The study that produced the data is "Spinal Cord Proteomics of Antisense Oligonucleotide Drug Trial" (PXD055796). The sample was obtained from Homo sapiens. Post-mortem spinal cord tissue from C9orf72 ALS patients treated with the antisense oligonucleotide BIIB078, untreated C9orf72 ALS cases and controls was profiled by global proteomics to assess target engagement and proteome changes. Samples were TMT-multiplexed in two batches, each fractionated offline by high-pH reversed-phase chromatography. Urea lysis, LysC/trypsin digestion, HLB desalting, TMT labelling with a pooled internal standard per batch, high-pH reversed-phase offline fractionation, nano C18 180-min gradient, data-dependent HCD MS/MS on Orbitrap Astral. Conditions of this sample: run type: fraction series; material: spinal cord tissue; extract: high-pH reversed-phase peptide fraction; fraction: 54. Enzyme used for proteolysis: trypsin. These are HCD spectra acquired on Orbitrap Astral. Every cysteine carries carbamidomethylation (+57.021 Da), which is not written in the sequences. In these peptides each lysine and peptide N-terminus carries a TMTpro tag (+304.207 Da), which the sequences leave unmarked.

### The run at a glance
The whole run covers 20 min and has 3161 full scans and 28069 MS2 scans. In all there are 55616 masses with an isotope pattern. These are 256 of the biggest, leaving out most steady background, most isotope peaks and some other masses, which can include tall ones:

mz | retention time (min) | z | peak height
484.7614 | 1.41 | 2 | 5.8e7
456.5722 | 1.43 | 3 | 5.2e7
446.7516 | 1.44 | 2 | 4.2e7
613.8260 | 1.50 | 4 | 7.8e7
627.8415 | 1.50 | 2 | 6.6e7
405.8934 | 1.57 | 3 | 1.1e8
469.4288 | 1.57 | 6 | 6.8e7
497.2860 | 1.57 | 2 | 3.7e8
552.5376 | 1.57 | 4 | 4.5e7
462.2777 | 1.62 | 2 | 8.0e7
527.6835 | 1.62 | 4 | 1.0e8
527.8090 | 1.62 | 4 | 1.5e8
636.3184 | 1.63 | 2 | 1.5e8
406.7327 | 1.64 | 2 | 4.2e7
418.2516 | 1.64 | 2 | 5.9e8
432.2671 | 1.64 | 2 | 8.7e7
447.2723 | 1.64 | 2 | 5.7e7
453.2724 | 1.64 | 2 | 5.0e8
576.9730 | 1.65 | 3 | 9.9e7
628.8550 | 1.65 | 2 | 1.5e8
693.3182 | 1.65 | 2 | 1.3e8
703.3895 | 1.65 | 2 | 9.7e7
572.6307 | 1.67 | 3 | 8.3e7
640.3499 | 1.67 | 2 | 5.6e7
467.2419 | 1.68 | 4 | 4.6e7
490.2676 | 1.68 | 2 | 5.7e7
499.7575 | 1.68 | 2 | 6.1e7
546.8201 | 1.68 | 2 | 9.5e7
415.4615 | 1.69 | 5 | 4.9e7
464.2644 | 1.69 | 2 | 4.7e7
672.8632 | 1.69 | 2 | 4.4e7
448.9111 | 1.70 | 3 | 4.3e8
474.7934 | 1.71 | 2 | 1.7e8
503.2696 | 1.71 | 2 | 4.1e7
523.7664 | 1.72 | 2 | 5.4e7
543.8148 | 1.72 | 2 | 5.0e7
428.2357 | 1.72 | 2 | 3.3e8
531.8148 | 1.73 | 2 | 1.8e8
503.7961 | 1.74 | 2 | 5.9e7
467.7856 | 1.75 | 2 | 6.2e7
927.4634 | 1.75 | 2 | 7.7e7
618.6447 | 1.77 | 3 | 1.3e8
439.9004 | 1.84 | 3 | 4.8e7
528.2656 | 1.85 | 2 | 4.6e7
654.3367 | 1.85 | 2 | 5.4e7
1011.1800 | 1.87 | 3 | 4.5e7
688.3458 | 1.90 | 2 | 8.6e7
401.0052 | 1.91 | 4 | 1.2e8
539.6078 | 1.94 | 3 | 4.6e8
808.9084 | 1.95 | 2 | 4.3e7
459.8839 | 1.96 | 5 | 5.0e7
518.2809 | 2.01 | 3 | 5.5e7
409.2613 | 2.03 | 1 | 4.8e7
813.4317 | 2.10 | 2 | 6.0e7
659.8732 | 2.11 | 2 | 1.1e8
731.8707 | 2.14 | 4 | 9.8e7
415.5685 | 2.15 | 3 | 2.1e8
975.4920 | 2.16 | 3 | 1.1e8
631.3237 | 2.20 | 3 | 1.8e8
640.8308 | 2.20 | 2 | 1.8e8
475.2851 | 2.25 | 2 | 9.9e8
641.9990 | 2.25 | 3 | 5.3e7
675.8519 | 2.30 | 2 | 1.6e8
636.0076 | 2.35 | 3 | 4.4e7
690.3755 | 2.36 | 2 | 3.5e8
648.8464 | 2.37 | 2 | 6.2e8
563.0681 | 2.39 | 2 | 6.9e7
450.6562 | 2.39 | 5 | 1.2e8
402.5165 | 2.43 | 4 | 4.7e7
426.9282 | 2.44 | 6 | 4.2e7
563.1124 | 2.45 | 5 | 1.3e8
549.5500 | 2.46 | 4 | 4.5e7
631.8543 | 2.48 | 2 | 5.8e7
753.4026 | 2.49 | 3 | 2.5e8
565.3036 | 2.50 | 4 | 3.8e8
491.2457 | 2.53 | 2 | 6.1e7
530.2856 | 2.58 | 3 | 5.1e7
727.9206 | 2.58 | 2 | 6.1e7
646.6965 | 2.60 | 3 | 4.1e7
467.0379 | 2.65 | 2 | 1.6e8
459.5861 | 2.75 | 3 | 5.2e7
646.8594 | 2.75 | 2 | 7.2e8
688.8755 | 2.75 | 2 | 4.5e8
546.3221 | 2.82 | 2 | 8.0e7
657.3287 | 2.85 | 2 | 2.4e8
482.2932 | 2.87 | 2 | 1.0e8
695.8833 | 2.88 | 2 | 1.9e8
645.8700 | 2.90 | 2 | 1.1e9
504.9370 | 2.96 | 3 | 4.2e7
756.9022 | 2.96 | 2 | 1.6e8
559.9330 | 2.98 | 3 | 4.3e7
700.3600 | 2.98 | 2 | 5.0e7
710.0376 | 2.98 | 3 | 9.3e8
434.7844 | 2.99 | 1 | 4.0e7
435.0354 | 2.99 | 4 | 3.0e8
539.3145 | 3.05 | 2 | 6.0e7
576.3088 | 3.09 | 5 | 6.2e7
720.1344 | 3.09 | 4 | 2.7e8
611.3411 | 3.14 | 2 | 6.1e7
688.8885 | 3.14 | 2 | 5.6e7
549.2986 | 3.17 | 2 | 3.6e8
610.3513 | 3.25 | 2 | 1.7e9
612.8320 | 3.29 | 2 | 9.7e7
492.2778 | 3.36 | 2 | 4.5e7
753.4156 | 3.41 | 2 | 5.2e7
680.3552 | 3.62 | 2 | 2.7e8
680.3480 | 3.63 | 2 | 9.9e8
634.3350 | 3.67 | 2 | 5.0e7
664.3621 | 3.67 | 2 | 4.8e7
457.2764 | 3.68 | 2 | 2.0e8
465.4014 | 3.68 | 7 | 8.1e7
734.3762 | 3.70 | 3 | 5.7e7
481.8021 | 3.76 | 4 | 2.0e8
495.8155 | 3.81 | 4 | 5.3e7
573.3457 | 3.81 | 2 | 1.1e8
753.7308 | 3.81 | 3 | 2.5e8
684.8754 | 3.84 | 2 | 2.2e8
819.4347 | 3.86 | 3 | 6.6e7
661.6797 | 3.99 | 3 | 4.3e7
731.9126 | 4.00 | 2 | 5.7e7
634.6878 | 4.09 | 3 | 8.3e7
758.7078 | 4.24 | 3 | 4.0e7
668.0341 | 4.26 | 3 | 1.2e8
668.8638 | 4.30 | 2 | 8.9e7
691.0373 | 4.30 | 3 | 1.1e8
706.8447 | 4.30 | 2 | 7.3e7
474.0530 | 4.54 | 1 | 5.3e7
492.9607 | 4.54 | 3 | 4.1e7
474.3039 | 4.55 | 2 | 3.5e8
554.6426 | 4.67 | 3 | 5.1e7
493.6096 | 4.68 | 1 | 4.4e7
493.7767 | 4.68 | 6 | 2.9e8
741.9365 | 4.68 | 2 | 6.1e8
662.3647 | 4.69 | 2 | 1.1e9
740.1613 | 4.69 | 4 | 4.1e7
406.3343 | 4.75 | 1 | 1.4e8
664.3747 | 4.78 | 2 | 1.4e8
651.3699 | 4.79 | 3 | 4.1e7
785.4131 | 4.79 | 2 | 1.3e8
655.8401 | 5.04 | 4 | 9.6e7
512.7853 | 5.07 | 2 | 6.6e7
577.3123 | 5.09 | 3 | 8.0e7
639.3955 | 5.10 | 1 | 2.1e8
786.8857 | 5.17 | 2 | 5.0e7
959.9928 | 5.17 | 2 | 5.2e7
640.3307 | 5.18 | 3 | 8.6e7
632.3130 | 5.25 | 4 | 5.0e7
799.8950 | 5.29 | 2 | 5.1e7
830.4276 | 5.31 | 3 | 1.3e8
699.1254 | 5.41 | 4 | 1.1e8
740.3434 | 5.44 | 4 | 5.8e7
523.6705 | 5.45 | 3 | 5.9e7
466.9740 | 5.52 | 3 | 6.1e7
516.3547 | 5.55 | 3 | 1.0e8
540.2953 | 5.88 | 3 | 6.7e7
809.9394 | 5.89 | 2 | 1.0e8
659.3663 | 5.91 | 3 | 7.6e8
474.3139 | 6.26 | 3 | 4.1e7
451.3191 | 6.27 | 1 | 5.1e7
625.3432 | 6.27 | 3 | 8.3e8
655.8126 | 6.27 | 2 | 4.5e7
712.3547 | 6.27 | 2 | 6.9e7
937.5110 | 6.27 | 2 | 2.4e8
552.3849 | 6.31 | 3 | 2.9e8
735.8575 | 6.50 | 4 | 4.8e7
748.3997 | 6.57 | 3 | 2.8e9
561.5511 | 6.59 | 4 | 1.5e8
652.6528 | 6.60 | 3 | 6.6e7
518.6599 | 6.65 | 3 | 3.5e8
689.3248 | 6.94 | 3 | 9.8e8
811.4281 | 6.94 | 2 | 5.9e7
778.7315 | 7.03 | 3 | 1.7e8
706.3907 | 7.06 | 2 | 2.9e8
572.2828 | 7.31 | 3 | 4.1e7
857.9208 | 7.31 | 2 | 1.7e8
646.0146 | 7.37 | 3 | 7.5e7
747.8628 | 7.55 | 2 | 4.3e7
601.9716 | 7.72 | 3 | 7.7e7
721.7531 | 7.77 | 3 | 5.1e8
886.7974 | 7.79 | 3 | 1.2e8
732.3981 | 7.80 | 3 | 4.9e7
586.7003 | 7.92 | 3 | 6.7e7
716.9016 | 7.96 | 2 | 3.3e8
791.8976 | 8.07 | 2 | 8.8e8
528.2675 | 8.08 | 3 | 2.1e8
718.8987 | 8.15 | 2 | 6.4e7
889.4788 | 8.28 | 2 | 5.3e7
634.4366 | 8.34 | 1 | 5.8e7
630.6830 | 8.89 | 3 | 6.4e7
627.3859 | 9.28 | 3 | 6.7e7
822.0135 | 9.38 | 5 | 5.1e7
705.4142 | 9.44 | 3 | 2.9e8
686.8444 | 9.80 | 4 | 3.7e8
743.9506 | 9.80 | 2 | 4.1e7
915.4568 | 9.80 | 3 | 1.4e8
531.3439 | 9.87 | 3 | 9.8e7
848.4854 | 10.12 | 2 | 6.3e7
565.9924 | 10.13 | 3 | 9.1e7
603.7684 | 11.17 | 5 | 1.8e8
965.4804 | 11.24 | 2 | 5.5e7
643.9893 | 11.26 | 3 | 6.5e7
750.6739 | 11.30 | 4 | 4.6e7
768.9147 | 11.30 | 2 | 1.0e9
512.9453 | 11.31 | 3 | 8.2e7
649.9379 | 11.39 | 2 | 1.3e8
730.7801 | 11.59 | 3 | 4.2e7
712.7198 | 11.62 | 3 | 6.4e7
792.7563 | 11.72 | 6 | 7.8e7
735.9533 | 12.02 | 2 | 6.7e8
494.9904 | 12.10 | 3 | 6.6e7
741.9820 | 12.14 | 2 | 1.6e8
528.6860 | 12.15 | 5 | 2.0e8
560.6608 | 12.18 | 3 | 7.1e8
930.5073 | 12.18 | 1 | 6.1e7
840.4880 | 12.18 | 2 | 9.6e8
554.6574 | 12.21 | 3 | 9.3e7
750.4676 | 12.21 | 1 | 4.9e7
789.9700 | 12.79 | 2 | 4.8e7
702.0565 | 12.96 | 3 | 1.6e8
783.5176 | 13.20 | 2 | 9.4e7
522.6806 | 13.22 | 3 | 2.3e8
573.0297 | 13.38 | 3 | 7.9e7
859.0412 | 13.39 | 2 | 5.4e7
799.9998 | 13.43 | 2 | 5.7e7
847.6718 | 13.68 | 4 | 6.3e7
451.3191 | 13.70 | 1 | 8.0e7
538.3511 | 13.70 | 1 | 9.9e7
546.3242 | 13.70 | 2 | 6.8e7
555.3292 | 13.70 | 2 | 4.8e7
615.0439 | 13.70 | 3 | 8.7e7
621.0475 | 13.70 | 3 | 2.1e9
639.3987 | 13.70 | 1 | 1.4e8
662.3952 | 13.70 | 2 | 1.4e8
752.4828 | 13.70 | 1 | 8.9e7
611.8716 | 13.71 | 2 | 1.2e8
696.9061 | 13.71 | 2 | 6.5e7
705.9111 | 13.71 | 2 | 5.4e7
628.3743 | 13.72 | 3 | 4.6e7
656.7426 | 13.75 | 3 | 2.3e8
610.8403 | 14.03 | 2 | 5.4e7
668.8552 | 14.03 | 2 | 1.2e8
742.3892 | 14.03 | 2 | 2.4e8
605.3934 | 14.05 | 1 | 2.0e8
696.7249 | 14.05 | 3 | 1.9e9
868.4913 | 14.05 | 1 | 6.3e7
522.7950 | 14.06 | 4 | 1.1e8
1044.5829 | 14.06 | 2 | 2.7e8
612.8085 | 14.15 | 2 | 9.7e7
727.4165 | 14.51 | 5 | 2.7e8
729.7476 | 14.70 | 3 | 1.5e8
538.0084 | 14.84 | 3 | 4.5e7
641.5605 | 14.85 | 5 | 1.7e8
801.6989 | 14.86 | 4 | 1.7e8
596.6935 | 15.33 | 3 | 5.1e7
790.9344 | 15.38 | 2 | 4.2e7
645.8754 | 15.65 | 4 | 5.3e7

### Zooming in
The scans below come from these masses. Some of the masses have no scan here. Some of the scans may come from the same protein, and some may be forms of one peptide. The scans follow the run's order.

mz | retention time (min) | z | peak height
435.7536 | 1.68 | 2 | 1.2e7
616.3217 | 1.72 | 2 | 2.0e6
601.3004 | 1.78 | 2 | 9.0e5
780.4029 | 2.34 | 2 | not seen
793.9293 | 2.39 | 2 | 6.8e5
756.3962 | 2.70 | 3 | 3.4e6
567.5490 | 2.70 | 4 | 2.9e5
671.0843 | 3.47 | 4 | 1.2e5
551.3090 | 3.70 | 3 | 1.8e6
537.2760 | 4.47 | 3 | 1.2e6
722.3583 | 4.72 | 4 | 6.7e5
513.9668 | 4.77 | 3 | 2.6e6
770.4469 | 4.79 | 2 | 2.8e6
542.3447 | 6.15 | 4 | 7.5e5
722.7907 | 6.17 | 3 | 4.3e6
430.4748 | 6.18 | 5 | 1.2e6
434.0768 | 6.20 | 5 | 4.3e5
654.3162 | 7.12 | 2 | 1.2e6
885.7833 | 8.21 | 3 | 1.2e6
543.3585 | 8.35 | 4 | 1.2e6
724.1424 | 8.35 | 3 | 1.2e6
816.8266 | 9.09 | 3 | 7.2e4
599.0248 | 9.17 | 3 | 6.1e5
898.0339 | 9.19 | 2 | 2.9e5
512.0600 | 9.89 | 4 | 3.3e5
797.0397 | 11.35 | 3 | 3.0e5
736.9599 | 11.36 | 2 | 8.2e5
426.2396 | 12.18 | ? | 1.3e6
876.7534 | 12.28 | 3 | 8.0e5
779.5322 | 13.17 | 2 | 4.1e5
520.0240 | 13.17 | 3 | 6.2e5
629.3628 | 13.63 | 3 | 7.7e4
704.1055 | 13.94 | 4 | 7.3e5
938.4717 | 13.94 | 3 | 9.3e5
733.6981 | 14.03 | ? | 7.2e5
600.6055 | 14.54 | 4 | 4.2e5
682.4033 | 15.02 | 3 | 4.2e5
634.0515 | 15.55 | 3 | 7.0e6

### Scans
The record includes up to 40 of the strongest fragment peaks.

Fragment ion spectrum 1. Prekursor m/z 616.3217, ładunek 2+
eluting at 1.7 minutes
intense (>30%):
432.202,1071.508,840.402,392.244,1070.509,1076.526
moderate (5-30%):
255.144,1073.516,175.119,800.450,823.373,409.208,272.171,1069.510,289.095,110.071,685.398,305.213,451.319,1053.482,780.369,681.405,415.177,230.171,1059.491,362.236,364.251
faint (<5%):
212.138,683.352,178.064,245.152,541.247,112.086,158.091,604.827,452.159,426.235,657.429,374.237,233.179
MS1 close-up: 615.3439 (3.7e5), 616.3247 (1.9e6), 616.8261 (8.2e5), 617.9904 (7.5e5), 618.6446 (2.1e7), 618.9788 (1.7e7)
Assignment: SPPVDCPR
Est. probability: 0.90
Protein: F-actin-uncapping protein LRRC16A (CARMIL1, Q5VZK9)
Marked peaks:
* 112.086 = Imm-R-NH3
* 158.091 = y1-NH3
* 175.119 = y1
* 255.144 = y2-NH3
* 272.171 = y2
* 305.213 = cleaved tag
* 364.251 = a1
* 392.244 = b1
* 409.208 = int PPVD
* 415.177 = y3-NH3
* 432.202 = y3
* 800.450 = b5
* 823.373 = y7-NH3
* 840.402 = y7

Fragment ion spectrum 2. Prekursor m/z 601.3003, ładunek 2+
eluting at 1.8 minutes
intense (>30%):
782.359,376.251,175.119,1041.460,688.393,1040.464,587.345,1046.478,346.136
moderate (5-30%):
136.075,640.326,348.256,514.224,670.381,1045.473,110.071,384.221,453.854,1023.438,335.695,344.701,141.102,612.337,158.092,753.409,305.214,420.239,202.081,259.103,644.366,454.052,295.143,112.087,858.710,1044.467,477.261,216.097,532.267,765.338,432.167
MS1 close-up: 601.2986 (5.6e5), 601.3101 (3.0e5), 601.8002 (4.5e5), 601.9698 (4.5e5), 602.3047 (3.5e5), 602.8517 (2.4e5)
Assignment: DGYINCR
Est. probability: 0.98
Protein: Calcium-binding protein 1 (CABP1, Q9NZU7)
Marked peaks:
* 112.087 = Imm-R-NH3
* 136.075 = Imm-Y
* 158.092 = y1-NH3
* 175.119 = y1
* 305.214 = cleaved tag
* 420.239 = b1
* 432.167 = y3-NH3
* 477.261 = b2
* 612.337 = a3
* 640.326 = b3
* 753.409 = b4
* 765.338 = y6-NH3
* 782.359 = y6

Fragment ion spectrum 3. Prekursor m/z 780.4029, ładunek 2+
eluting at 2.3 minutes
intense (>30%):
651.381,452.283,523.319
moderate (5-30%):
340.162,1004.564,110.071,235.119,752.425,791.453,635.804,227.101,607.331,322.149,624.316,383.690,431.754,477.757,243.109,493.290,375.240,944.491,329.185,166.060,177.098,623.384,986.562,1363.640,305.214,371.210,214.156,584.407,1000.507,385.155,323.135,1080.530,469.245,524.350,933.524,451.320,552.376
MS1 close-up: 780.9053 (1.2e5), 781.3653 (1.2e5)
Assignment: STNIAAAASEPHS
Est. probability: 0.99
Protein: 5'-deoxynucleotidase HDDC2 (HDDC2, Q7Z4H3)
Marked peaks:
* 110.071 = Imm-H
* 243.109 = y2
* 305.214 = cleaved tag
* 322.149 = y3-H2O
* 340.162 = y3
* 493.290 = b2
* 607.331 = b3
* 791.453 = b5
* 933.524 = b7
* 986.562 = b8-H2O
* 1004.564 = b8

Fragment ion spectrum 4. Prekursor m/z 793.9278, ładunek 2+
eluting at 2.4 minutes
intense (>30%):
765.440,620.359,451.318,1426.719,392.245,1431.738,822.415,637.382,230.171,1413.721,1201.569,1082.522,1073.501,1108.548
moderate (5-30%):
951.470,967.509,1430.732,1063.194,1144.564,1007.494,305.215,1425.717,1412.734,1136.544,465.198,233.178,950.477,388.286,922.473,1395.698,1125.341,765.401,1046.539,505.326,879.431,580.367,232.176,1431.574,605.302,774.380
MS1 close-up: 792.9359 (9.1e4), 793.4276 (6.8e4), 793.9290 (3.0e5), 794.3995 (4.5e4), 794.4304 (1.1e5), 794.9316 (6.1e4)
Assignment: SLDSN[Deamidated]GAGEK
Est. probability: 0.98
Protein: Bcl-2-like protein 13 (BCL2L13, Q9BXK5)
Marked peaks:
* 305.215 = cleaved tag
* 392.245 = b1
* 451.318 = y1
* 505.326 = b2
* 580.367 = y2
* 620.359 = b3
* 637.382 = y3
* 765.440 = y5
* 822.415 = b5
* 879.431 = b6
* 922.473 = a7
* 950.477 = b7
* 967.509 = y7
* 1007.494 = b8
* 1082.522 = y8
* 1108.548 = a9
* 1136.544 = b9

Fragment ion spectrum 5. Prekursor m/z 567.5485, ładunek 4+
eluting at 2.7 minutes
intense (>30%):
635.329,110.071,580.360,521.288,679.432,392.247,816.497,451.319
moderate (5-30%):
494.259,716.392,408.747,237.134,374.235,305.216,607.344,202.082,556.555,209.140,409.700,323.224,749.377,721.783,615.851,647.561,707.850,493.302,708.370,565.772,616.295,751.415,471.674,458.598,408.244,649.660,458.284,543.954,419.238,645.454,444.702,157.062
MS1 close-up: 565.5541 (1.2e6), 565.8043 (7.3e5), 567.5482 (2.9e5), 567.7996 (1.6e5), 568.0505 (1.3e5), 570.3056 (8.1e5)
Assignment: SENNSSNSDIVHVEK
Est. probability: 0.99
Protein: Bcl-2-like protein 13 (BCL2L13, Q9BXK5)
Marked peaks:
* 110.071 = Imm-H
* 202.082 = int NS
* 209.140 = int VH-CO
* 237.134 = int VH
* 305.216 = cleaved tag
* 392.247 = b1
* 408.747 = y4^2+
* 451.319 = y1
* 458.284 = y5^2+
* 493.302 = a2
* 521.288 = b2
* 580.360 = y2
* 607.344 = a3
* 615.851 = y8^2+
* 635.329 = b3
* 679.432 = y3
* 716.392 = y10^2+
* 749.377 = b4
* 816.497 = y4

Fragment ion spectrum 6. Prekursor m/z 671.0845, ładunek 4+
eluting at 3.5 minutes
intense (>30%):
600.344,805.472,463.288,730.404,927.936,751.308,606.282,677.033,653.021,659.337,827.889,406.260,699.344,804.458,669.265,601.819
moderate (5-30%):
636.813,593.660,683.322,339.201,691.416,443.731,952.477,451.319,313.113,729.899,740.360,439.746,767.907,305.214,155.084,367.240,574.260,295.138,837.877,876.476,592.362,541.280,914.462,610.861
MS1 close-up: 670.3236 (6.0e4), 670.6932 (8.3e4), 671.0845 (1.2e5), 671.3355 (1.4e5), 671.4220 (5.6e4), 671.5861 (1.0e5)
Assignment: no peptide assigned

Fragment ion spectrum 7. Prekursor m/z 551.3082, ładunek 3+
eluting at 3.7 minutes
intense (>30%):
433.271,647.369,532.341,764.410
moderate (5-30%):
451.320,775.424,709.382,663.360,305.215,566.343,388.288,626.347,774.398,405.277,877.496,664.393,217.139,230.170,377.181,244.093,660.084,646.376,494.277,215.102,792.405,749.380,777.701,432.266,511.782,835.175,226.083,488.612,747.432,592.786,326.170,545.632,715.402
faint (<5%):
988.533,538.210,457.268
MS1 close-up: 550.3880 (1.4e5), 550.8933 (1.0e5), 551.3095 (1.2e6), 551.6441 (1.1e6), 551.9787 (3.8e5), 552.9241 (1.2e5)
Assignment: QVDQLTN[Ammonia-loss]DK
Est. probability: 0.75
Protein: Vimentin (VIM, P08670), if the peptide is right
Marked peaks:
* 215.102 = int VD
* 244.093 = int DQ
* 305.215 = cleaved tag
* 405.277 = a1
* 433.271 = b1
* 451.320 = y1
* 494.277 = y6-H2O^2+
* 532.341 = b2
* 545.632 = precursor-NH3^3+
* 566.343 = y2
* 647.369 = b3
* 663.360 = y3
* 747.432 = a4
* 764.410 = y4
* 775.424 = b4
* 877.496 = y5
* 988.533 = y6-NH3

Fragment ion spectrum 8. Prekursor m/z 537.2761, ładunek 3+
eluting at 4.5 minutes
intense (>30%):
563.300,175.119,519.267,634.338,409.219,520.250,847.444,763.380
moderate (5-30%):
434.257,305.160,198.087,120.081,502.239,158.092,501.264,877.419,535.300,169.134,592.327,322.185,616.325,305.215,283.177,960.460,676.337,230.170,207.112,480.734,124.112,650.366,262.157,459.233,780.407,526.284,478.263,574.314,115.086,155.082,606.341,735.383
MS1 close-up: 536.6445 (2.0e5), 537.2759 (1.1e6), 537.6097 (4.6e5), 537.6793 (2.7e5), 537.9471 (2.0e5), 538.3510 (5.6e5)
Assignment: unassigned

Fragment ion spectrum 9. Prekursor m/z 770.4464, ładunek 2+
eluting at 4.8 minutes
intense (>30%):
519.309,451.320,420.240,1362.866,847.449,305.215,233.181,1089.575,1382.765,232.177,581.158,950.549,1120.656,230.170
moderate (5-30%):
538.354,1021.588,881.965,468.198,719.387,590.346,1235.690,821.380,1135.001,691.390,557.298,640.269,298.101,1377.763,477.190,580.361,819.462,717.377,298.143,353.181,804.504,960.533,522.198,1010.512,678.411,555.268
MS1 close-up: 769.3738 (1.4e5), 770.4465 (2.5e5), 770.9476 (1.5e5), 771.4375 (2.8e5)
Assignment: DVAEQLEK
Est. probability: 0.99
Protein: Dolichol-phosphate mannosyltransferase subunit 1 (DPM1, O60762)
Marked peaks:
* 305.215 = cleaved tag
* 420.240 = b1
* 451.320 = y1
* 519.309 = b2
* 580.361 = y2
* 590.346 = b3
* 719.387 = b4
* 847.449 = b5
* 950.549 = y5
* 960.533 = b6
* 1021.588 = y6
* 1089.575 = b7
* 1120.656 = y7

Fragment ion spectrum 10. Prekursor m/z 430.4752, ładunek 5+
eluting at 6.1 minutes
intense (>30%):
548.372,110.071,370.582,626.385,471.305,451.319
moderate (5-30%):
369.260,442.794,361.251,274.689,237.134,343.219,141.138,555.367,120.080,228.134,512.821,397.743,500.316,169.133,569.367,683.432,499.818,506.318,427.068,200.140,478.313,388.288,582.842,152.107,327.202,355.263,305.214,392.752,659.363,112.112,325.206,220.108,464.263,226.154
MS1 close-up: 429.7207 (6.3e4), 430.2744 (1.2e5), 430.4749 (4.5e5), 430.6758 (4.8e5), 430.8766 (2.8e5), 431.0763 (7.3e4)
Assignment: KFGT[Dehydrated]INIVHPK
Est. probability: 0.90
Protein: Phosphoserine aminotransferase (PSAT1, Q9Y617)
Marked peaks:
* 110.071 = Imm-H
* 120.080 = Imm-F
* 200.140 = int IN-CO
* 228.134 = int IN
* 237.134 = int VH
* 274.689 = y2^2+
* 305.214 = cleaved tag
* 327.202 = int NIV
* 343.219 = y3^2+
* 369.260 = b1^2+
* 392.752 = y4^2+
* 427.068 = precursor-NH3^5+
* 442.794 = b2^2+
* 451.319 = y1
* 464.263 = int NIVH
* 471.305 = b3^2+
* 506.318 = y6^2+
* 512.821 = b4^2+
* 548.372 = y2
* 569.367 = b5^2+
* 626.385 = b6^2+

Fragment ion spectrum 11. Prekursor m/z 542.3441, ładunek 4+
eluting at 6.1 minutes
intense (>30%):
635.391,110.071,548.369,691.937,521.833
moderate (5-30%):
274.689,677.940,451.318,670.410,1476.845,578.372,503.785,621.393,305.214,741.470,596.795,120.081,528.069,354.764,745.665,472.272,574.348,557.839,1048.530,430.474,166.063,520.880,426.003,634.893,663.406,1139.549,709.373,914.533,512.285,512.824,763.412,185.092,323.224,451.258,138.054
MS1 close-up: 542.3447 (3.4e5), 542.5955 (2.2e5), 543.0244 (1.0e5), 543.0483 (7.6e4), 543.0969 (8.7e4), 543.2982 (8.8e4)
Against scan 10, this peptide measures about 18.01 Da heavier. Recurring here: scan 10's y1, y2 and y2^2+. Moved by the same mass, divided by the ion's charge: scan 10's b4^2+ to 521.833, b5^2+ to 578.372, b6^2+ to 635.391.
Assignment: KFGTINIVHPK
Est. probability: 0.99
Protein: Phosphoserine aminotransferase (PSAT1, Q9Y617)
Marked peaks:
* 110.071 = Imm-H
* 120.081 = Imm-F
* 274.689 = y2^2+
* 305.214 = cleaved tag
* 451.318 = y1
* 512.824 = b4-H2O^2+
* 521.833 = b4^2+
* 548.369 = y2
* 578.372 = b5^2+
* 635.391 = b6^2+
* 691.937 = b7^2+
* 741.470 = b8^2+

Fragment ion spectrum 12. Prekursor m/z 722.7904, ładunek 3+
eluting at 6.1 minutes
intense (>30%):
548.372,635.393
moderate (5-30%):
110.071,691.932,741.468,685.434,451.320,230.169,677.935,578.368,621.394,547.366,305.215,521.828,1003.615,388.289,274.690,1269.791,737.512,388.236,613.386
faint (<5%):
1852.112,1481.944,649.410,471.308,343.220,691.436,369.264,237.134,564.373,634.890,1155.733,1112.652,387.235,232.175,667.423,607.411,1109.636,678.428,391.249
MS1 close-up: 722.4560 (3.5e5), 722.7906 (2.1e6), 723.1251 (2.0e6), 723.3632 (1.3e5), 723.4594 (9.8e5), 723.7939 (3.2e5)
The same neutral mass as scan 11, at another charge and at about the same time. The peaks in common include that scan's b4^2+, b5^2+, b6^2+, b7^2+, b8^2+, y1, y2 and y2^2+.
Assignment: KFGTINIVHPK
Est. probability: 0.99
Protein: Phosphoserine aminotransferase (PSAT1, Q9Y617)
Marked peaks:
* 110.071 = Imm-H
* 237.134 = int VH
* 274.690 = y2^2+
* 305.215 = cleaved tag
* 343.220 = y3^2+
* 369.264 = b1^2+
* 451.320 = y1
* 471.308 = b3^2+
* 521.828 = b4^2+
* 548.372 = y2
* 578.368 = b5^2+
* 613.386 = y8^2+
* 635.393 = b6^2+
* 667.423 = y3-H2O
* 685.434 = y3
* 691.932 = b7^2+
* 737.512 = b1
* 741.468 = b8^2+
* 1155.733 = b5
* 1269.791 = b6
* 1481.944 = b8

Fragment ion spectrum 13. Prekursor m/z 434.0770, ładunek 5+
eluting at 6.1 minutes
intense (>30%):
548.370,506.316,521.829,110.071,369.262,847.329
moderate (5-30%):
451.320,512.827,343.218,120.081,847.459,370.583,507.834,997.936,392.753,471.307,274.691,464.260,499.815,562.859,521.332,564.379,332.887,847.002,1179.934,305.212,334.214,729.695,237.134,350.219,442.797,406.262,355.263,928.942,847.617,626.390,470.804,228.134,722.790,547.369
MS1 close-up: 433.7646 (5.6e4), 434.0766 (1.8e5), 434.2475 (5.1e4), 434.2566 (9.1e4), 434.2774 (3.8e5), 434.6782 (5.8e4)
Same neutral mass as scan 12, at another charge and at about the same time. Shared peaks include that scan's b1^2+, b3^2+, b4^2+, y1, y2, y2^2+ and y3^2+.
Assignment: KFGTINIVHPK
Est. probability: 0.99
Protein: Phosphoserine aminotransferase (PSAT1, Q9Y617)
Marked peaks:
* 110.071 = Imm-H
* 120.081 = Imm-F
* 228.134 = int IN
* 237.134 = int VH
* 274.691 = y2^2+
* 305.212 = cleaved tag
* 343.218 = y3^2+
* 350.219 = int IVH
* 369.262 = b1^2+
* 392.753 = y4^2+
* 442.797 = b2^2+
* 451.320 = y1
* 464.260 = int NIVH
* 471.307 = b3^2+
* 506.316 = y6^2+
* 512.827 = b4-H2O^2+
* 521.829 = b4^2+
* 548.370 = y2
* 562.859 = y7^2+
* 626.390 = b6-H2O^2+
* 722.790 = precursor^3+

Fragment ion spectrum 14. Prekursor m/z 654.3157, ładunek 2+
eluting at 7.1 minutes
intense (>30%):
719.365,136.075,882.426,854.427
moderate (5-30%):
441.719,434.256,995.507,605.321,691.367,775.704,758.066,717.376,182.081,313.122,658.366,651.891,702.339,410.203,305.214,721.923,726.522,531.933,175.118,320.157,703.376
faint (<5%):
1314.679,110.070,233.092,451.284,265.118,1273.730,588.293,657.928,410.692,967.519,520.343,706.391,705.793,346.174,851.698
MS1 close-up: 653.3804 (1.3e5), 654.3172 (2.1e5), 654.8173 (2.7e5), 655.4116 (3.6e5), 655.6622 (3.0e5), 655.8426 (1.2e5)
Assignment: ENGNYIMY
Est. probability: 0.99
Protein: Disintegrin and metalloproteinase domain-containing protein 10 (ADAM10, O14672)
Marked peaks:
* 136.075 = Imm-Y
* 182.081 = y1
* 305.214 = cleaved tag
* 313.122 = y2
* 434.256 = b1
* 588.293 = b3-NH3
* 605.321 = b3
* 691.367 = a4
* 702.339 = b4-NH3
* 719.365 = b4
* 854.427 = a5
* 882.426 = b5
* 967.519 = a6
* 995.507 = b6

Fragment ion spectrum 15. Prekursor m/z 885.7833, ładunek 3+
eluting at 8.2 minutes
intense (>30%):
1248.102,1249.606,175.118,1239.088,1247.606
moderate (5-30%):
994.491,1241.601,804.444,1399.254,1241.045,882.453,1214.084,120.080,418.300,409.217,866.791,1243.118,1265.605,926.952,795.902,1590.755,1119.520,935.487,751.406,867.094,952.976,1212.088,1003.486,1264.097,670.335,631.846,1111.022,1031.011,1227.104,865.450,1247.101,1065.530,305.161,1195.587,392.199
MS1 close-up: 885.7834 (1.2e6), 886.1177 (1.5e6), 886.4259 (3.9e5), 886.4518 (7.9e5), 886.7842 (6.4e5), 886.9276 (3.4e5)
Assignment: LQEEMLQREEAENTLQSFR
Est. probability: 0.99
Protein: Vimentin (VIM, P08670)
Marked peaks:
* 120.080 = Imm-F
* 175.118 = y1
* 305.161 = y2-NH3
* 409.217 = y3
* 418.300 = b1
* 751.406 = y6
* 795.902 = b10^2+
* 804.444 = b4
* 865.450 = y7
* 935.487 = b5
* 952.976 = b13^2+
* 994.491 = y8
* 1003.486 = b14^2+
* 1065.530 = y9
* 1111.022 = y18-NH3^2+
* 1119.520 = y18^2+
* 1590.755 = y13-NH3

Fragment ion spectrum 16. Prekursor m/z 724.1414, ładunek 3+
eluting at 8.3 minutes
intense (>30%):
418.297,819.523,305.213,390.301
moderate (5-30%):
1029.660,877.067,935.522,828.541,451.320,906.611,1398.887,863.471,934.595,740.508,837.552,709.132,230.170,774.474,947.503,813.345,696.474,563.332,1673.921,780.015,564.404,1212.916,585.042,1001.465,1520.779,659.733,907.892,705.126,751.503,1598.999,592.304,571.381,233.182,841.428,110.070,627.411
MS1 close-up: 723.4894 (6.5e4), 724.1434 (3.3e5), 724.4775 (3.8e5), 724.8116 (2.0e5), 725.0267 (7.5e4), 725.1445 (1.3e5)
Assignment: LPPPKPLPGTLK
Est. probability: 0.99
Protein: Disintegrin and metalloproteinase domain-containing protein 10 (ADAM10, O14672)
Marked peaks:
* 305.213 = cleaved tag
* 390.301 = a1
* 418.297 = b1
* 451.320 = y1
* 564.404 = y2
* 571.381 = b5^2+
* 585.042 = y11^3+
* 627.411 = int PPK
* 780.015 = y9^2+
* 819.523 = y5
* 828.541 = y10^2+
* 837.552 = int PPKPL
* 877.067 = y11^2+
* 1029.660 = y7

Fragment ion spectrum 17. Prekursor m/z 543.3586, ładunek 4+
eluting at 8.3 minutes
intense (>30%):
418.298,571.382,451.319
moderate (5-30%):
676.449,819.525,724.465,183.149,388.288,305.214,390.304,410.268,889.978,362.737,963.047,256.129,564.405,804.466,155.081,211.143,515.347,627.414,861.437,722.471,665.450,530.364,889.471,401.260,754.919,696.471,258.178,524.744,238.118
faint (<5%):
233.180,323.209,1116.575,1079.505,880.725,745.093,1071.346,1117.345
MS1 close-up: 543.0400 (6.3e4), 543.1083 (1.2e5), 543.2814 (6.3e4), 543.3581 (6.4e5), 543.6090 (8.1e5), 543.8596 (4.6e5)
Same neutral mass as scan 16, at another charge and at about the same time. The peaks in common include scan 16's b1, b5^2+, y1, y2 and y5.
Assignment: LPPPKPLPGTLK
Est. probability: 0.99
Protein: Disintegrin and metalloproteinase domain-containing protein 10 (ADAM10, O14672)
Marked peaks:
* 155.081 = int PG
* 183.149 = int PL-CO
* 211.143 = int PL
* 238.118 = int PGT-H2O
* 256.129 = int PGT
* 305.214 = cleaved tag
* 390.304 = a1
* 401.260 = y5-H2O^2+
* 410.268 = y5^2+
* 418.298 = b1
* 451.319 = y1
* 515.347 = b2
* 530.364 = int PK
* 564.405 = y2
* 571.382 = b5^2+
* 627.414 = int PPK
* 665.450 = y3
* 676.449 = b7^2+
* 722.471 = y4
* 724.465 = int PPPK
* 819.525 = y5

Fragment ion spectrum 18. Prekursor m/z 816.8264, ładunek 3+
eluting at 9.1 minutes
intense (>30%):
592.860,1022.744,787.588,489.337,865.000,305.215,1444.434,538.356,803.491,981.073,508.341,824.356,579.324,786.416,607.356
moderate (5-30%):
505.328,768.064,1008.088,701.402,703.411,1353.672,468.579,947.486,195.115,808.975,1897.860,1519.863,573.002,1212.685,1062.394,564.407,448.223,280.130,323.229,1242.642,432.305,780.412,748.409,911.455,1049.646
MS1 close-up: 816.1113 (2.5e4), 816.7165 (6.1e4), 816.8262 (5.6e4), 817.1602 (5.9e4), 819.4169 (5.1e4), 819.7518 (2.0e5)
Assignment: ALMCKPPPLIPNGK
Est. probability: 0.90
Protein: CUB and sushi domain-containing protein 2 (CSMD2, Q7Z408)
Marked peaks:
* 305.215 = cleaved tag
* 489.337 = b2
* 508.341 = y2
* 780.412 = b4
* 808.975 = b9^2+
* 1212.685 = b5

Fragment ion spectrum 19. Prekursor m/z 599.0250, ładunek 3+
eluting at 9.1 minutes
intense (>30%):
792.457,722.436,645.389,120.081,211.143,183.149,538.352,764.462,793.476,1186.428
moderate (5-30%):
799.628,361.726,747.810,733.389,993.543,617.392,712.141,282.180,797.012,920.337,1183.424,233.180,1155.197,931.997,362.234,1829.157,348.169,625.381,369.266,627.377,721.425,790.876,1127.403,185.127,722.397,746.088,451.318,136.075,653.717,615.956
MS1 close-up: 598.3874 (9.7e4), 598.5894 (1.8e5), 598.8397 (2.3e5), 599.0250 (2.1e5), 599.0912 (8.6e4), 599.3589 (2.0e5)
Assignment: GPSVFPLAPSSK
Est. probability: 0.99
Protein: Immunoglobulin gamma-1 heavy chain (P0DOX5) (or a close relative)
Marked peaks:
* 120.081 = Imm-F
* 183.149 = int PL-CO
* 185.127 = int LA
* 211.143 = int PL
* 282.180 = int PLA
* 361.726 = y4^2+
* 362.234 = b1
* 451.318 = y1
* 538.352 = y2
* 617.392 = a4
* 625.381 = y3
* 627.377 = b4-H2O
* 645.389 = b4
* 722.436 = y4
* 764.462 = a5
* 792.457 = b5
* 793.476 = y5

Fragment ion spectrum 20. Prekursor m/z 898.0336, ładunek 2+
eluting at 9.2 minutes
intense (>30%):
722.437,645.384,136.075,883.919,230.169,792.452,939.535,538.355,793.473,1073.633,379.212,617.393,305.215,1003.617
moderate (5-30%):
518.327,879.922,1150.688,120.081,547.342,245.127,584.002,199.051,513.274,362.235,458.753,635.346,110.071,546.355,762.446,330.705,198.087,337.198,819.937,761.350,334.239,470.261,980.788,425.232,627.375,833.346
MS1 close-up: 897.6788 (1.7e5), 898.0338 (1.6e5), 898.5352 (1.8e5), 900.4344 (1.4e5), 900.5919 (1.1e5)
Same neutral mass as scan 19, in a different charge state and at about the same time. Shared peaks include scan 19's b1, b4, b5, y2, y4 and y5.
Assignment: GPSVFPLAPSSK
Est. probability: 0.99
Protein: Immunoglobulin gamma-1 heavy chain (P0DOX5) (or a close relative)
Marked peaks:
* 120.081 = Imm-F
* 245.127 = int FP
* 305.215 = cleaved tag
* 334.239 = a1
* 362.235 = b1
* 518.327 = a3
* 538.355 = y2
* 617.393 = a4
* 627.375 = b4-H2O
* 645.384 = b4
* 722.437 = y4
* 792.452 = b5
* 793.473 = y5
* 1003.617 = y7
* 1073.633 = b8
* 1150.688 = y8

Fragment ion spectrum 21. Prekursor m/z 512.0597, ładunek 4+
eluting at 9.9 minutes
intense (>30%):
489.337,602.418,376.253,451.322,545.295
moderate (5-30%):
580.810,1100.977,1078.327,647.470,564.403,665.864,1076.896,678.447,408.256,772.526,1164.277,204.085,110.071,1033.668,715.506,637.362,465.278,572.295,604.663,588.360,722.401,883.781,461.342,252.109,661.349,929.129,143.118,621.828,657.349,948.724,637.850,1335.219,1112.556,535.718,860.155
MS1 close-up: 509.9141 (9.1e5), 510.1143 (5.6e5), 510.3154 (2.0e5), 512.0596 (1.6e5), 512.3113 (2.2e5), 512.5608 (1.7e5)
Assignment: ALLLGLACNHNLK
Est. probability: 0.99
Protein: F-actin-uncapping protein LRRC16A (CARMIL1, Q5VZK9)
Marked peaks:
* 110.071 = Imm-H
* 252.109 = int NH
* 376.253 = b1
* 408.256 = y4^2+
* 451.322 = y1
* 461.342 = a2
* 465.278 = y5^2+
* 489.337 = b2
* 545.295 = y6^2+
* 564.403 = y2
* 572.295 = y7-NH3^2+
* 580.810 = y7^2+
* 602.418 = b3
* 637.362 = y8^2+
* 657.349 = y9-NH3^2+
* 665.864 = y9^2+
* 678.447 = y3
* 715.506 = b4
* 722.401 = y10^2+
* 772.526 = b5

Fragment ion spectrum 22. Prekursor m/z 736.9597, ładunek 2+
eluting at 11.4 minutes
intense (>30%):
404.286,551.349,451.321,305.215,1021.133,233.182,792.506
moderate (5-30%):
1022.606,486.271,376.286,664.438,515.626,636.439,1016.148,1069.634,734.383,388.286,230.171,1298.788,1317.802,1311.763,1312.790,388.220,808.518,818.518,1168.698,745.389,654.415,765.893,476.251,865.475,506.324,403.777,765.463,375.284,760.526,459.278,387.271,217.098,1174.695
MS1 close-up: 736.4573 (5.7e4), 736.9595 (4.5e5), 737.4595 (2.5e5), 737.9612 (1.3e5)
Assignment: VFLATWK
Est. probability: 0.85
Protein: AP-2 complex subunit beta (AP2B1, P63010)
Marked peaks:
* 305.215 = cleaved tag
* 376.286 = a1
* 404.286 = b1
* 451.321 = y1
* 551.349 = b2
* 636.439 = a3
* 664.438 = b3
* 818.518 = b5-H2O
* 1022.606 = b6
* 1069.634 = y6

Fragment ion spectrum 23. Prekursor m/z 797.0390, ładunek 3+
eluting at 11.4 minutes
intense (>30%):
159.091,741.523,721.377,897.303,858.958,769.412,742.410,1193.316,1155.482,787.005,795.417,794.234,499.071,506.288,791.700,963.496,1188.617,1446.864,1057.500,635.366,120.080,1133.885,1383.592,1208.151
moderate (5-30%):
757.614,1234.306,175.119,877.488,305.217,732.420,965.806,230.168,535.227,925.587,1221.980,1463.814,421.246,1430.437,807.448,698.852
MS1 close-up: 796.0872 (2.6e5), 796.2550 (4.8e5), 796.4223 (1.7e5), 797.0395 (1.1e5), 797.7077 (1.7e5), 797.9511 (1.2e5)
Assignment: SNTNWVDITQDFEEACR
Est. probability: 0.90
Protein: N-alpha-acetyltransferase 35, NatC auxiliary subunit (NAA35, Q5VZE5)
Marked peaks:
* 120.080 = Imm-F
* 159.091 = Imm-W
* 175.119 = y1
* 305.217 = cleaved tag
* 506.288 = b2
* 535.227 = y4
* 721.377 = b4
* 1155.482 = y9
* 1383.592 = y11

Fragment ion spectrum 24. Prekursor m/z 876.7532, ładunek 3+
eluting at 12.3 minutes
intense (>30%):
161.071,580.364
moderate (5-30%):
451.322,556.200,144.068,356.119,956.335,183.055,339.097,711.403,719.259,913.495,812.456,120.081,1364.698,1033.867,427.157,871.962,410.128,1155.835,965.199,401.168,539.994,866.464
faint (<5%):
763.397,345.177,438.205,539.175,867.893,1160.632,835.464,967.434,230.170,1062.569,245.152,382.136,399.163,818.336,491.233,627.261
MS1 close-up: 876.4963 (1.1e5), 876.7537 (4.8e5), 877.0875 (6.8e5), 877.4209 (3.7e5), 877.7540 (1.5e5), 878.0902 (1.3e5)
Assignment: unassigned

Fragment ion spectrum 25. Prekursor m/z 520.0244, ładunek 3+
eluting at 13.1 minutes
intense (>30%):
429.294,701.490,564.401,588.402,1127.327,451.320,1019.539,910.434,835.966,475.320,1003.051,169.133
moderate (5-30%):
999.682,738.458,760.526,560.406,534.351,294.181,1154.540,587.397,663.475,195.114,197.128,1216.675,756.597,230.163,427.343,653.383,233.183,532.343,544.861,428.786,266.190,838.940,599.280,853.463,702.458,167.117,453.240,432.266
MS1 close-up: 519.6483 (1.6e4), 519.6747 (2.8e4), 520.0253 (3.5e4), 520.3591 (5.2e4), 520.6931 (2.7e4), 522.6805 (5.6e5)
Assignment: VALLPPVLK
Est. probability: 0.99
Protein: F-actin-uncapping protein LRRC16A (CARMIL1, Q5VZK9)
Marked peaks:
* 167.117 = int PP-CO
* 169.133 = int PV-CO
* 195.114 = int PP
* 197.128 = int PV
* 294.181 = int PPV
* 429.294 = y5^2+
* 451.320 = y1
* 475.320 = b2
* 560.406 = a3
* 564.401 = y2
* 588.402 = b3
* 663.475 = y3
* 701.490 = b4
* 760.526 = y4

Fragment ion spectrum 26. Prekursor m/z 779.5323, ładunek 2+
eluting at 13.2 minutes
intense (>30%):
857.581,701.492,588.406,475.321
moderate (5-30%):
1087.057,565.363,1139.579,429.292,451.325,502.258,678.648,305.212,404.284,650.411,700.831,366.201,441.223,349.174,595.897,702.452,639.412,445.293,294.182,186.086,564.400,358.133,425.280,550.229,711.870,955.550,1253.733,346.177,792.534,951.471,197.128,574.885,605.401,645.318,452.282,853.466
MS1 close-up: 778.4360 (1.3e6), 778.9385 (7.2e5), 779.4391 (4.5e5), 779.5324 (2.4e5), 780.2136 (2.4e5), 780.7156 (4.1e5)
The same neutral mass as scan 25, in a different charge state and at about the same time. Recurring here: that scan's b2, b3, b4, y1, y2 and y5^2+.
Assignment: VALLPPVLK
Est. probability: 0.99
Protein: F-actin-uncapping protein LRRC16A (CARMIL1, Q5VZK9)
Marked peaks:
* 197.128 = int PV
* 294.182 = int PPV
* 305.212 = cleaved tag
* 404.284 = b1
* 429.292 = y5^2+
* 451.325 = y1
* 475.321 = b2
* 564.400 = y2
* 588.406 = b3
* 701.492 = b4
* 857.581 = y5

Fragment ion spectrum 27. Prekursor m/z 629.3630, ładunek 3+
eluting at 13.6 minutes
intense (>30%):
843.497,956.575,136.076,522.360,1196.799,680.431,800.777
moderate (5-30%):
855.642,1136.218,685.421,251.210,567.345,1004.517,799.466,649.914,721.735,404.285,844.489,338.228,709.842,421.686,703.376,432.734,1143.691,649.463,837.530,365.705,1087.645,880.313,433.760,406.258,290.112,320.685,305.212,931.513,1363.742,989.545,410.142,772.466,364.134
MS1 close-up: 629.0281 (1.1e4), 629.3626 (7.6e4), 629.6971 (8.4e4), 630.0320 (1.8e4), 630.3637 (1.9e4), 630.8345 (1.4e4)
Assignment: VYLYLMNYAK
Est. probability: 0.99
Protein: AP-2 complex subunit beta (AP2B1, P63010) (or a close relative)
Marked peaks:
* 136.076 = Imm-Y
* 404.285 = b1
* 522.360 = y2
* 567.345 = b2
* 680.431 = b3
* 685.421 = y3
* 799.466 = y4
* 843.497 = b4
* 956.575 = b5

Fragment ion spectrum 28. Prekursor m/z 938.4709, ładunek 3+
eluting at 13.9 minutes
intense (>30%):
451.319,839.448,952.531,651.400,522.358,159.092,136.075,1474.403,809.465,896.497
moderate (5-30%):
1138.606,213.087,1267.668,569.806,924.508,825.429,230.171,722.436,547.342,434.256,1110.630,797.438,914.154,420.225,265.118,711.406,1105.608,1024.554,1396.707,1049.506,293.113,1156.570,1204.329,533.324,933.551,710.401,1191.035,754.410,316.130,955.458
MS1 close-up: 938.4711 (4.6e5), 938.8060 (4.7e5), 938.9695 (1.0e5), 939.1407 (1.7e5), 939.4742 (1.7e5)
Assignment: ELYELWEEYETQSSAEAK
Est. probability: 0.99
Protein: 5'-deoxynucleotidase HDDC2 (HDDC2, Q7Z4H3)
Marked peaks:
* 136.075 = Imm-Y
* 159.092 = Imm-W
* 265.118 = int YE-CO
* 293.113 = int YE
* 316.130 = int WE
* 434.256 = b1
* 451.319 = y1
* 522.358 = y2
* 547.342 = b2
* 651.400 = y3
* 710.401 = b3
* 722.436 = y4
* 809.465 = y5
* 839.448 = b4
* 896.497 = y6
* 952.531 = b5
* 1024.554 = y7
* 1138.606 = b6
* 1267.668 = b7
* 1396.707 = b8

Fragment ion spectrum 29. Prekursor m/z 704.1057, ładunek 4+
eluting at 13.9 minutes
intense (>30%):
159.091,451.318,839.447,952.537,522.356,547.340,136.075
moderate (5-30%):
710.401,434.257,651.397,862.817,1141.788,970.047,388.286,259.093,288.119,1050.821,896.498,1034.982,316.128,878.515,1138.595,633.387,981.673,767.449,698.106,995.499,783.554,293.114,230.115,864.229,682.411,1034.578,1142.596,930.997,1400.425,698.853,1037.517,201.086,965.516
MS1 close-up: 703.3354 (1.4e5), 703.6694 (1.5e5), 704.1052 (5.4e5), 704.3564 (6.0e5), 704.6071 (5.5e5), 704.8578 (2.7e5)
The same neutral mass as scan 28, at another charge and at about the same time. The peaks in common include that scan's b3, b4, b5, b6, y1, y2, y3 and y6.
Assignment: ELYELWEEYETQSSAEAK
Est. probability: 0.99
Protein: 5'-deoxynucleotidase HDDC2 (HDDC2, Q7Z4H3)
Marked peaks:
* 136.075 = Imm-Y
* 159.091 = Imm-W
* 201.086 = int AE
* 230.115 = int TQ
* 259.093 = int EE
* 288.119 = int SAE
* 293.114 = int YE
* 316.128 = int WE
* 434.257 = b1
* 451.318 = y1
* 522.356 = y2
* 547.340 = b2
* 633.387 = y3-H2O
* 651.397 = y3
* 682.411 = a3
* 710.401 = b3
* 839.447 = b4
* 896.498 = y6
* 952.537 = b5
* 1138.595 = b6

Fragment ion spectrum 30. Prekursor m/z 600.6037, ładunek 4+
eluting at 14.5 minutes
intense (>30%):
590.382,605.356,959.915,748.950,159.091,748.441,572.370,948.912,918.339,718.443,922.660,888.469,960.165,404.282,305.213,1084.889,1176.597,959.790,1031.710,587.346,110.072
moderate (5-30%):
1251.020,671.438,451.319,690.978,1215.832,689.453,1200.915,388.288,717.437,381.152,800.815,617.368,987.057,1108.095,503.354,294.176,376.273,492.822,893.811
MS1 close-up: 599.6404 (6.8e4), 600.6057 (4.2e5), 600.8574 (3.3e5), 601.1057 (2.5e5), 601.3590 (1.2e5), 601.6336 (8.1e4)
Assignment: VVSVLTVLHQDWLN[Ammonia-loss]GK
Est. probability: 0.75
Protein: Immunoglobulin gamma-1 heavy chain (P0DOX5) (or a close relative), if the peptide is right
Marked peaks:
* 110.072 = Imm-H
* 159.091 = Imm-W
* 305.213 = cleaved tag
* 381.152 = int HQD
* 404.282 = b1
* 451.319 = y1
* 503.354 = b2
* 572.370 = b3-H2O
* 587.346 = y3-H2O
* 590.382 = b3
* 605.356 = y3
* 671.438 = b4-H2O
* 689.453 = b4
* 718.443 = y4
* 748.441 = b11^2+

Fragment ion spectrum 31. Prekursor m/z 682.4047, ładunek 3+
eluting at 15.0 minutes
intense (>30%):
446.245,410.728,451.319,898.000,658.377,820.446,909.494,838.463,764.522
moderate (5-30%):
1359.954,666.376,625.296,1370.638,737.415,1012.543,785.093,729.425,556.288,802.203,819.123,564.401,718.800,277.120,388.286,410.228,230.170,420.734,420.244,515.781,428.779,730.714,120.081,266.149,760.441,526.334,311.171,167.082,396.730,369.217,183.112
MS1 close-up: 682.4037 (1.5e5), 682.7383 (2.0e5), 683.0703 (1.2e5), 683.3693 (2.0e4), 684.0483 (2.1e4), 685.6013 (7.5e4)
Assignment: PTYATAMLQSLLK
Est. probability: 0.99
Protein: Unconventional myosin-VI (MYO6, Q9UM54)
Marked peaks:
* 451.319 = y1
* 564.401 = y2
* 666.376 = b3
* 737.415 = b4
* 764.522 = y4
* 820.446 = b5-H2O
* 838.463 = b5
* 909.494 = b6

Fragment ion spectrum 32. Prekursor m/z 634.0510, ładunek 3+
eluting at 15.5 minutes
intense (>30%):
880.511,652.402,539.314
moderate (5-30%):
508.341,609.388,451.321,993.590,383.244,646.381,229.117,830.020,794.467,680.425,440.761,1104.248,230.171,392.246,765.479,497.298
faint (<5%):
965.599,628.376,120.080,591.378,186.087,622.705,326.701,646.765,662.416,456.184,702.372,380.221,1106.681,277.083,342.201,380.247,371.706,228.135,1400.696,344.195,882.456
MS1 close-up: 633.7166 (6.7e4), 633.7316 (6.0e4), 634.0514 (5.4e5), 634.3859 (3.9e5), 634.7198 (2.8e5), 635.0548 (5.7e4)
Assignment: SFLLDLLNATGK
Est. probability: 0.99
Protein: ATP-dependent RNA helicase DDX3X (DDX3X, O00571)
Marked peaks:
* 120.080 = Imm-F
* 186.087 = int NA
* 228.135 = int LN
* 229.117 = int LD
* 342.201 = int LLD
* 392.246 = b1
* 451.321 = y1
* 508.341 = y2
* 539.314 = b2
* 591.378 = y3-H2O
* 609.388 = y3
* 628.376 = precursor-NH3^3+
* 652.402 = b3
* 662.416 = y4-H2O
* 680.425 = y4
* 765.479 = b4
* 794.467 = y5
* 880.511 = b5
* 965.599 = a6
* 993.590 = b6
* 1106.681 = b7

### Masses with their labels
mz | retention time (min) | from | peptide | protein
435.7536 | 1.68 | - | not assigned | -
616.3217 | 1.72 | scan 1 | SPPVDCPR | CARMIL1
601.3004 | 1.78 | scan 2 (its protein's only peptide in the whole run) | DGYINCR | CABP1 (rests on one peptide)
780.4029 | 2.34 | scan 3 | STNIAAAASEPHS | HDDC2
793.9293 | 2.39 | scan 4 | SLDSN[Deamidated]GAGEK | BCL2L13
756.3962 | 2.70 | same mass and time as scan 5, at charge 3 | SENNSSNSDIVHVEK | BCL2L13
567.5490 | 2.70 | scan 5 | SENNSSNSDIVHVEK | BCL2L13
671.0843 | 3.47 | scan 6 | not assigned | -
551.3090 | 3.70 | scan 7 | QVDQLTN[Ammonia-loss]DK (uncertain) | VIM, if the peptide is right
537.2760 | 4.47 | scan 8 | not assigned | -
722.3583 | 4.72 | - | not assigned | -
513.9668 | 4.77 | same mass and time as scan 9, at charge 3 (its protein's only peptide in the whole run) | DVAEQLEK | DPM1 (rests on one peptide)
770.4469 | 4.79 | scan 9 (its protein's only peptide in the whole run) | DVAEQLEK | DPM1 (rests on one peptide)
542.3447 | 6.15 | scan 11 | KFGTINIVHPK | PSAT1
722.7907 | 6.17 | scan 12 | KFGTINIVHPK | PSAT1
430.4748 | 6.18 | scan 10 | KFGT[Dehydrated]INIVHPK | PSAT1
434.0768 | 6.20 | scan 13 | KFGTINIVHPK | PSAT1
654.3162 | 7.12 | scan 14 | ENGNYIMY | ADAM10
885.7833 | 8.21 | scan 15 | LQEEMLQREEAENTLQSFR | VIM
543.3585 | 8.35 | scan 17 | LPPPKPLPGTLK | ADAM10
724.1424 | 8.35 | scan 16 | LPPPKPLPGTLK | ADAM10
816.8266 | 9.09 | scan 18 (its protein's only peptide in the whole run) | ALMCKPPPLIPNGK | CSMD2 (rests on one peptide)
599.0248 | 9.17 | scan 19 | GPSVFPLAPSSK | Immunoglobulin gamma-1 heavy chain (P0DOX5) (or a close relative)
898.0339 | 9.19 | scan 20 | GPSVFPLAPSSK | Immunoglobulin gamma-1 heavy chain (P0DOX5) (or a close relative)
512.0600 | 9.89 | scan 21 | ALLLGLACNHNLK | CARMIL1
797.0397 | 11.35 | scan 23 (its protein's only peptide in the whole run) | SNTNWVDITQDFEEACR | NAA35 (rests on one peptide)
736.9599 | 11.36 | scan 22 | VFLATWK | AP2B1
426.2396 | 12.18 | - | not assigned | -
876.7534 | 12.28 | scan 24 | not assigned | -
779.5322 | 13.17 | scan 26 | VALLPPVLK | CARMIL1
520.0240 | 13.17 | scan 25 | VALLPPVLK | CARMIL1
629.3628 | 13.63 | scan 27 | VYLYLMNYAK | AP2B1 (or a close relative)
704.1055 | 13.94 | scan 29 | ELYELWEEYETQSSAEAK | HDDC2
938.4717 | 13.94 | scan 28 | ELYELWEEYETQSSAEAK | HDDC2
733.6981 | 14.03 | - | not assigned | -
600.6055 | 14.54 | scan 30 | VVSVLTVLHQDWLN[Ammonia-loss]GK (uncertain) | Immunoglobulin gamma-1 heavy chain (P0DOX5) (or a close relative), if the peptide is right
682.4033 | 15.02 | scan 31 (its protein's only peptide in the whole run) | PTYATAMLQSLLK | MYO6 (rests on one peptide)
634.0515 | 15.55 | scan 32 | SFLLDLLNATGK | DDX3X

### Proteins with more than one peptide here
- Scans 1, 21, 25 and 26: 3 peptides of F-actin-uncapping protein LRRC16A (CARMIL1, Q5VZK9). These scans cover residues 443-455, 1101-1108 and 1294-1302 of its 1371 residues.
- Scans 3, 28 and 29: 2 peptides of 5'-deoxynucleotidase HDDC2 (HDDC2, Q7Z4H3). These scans cover residues 120-137 and 192-204 of its 204 residues.
- Scans 4 and 5: 2 peptides of Bcl-2-like protein 13 (BCL2L13, Q9BXK5). These scans cover residues 288-312 of its 485 residues.
- Scans 14, 16 and 17: 2 peptides of Disintegrin and metalloproteinase domain-containing protein 10 (ADAM10, O14672). These scans cover residues 411-418 and 710-721 of its 748 residues.
- Scans 22 and 27: 2 peptides of AP-2 complex subunit beta (AP2B1, P63010). These scans cover residues 69-78 and 836-842 of its 937 residues. 1 of the peptides could also come from a close relative.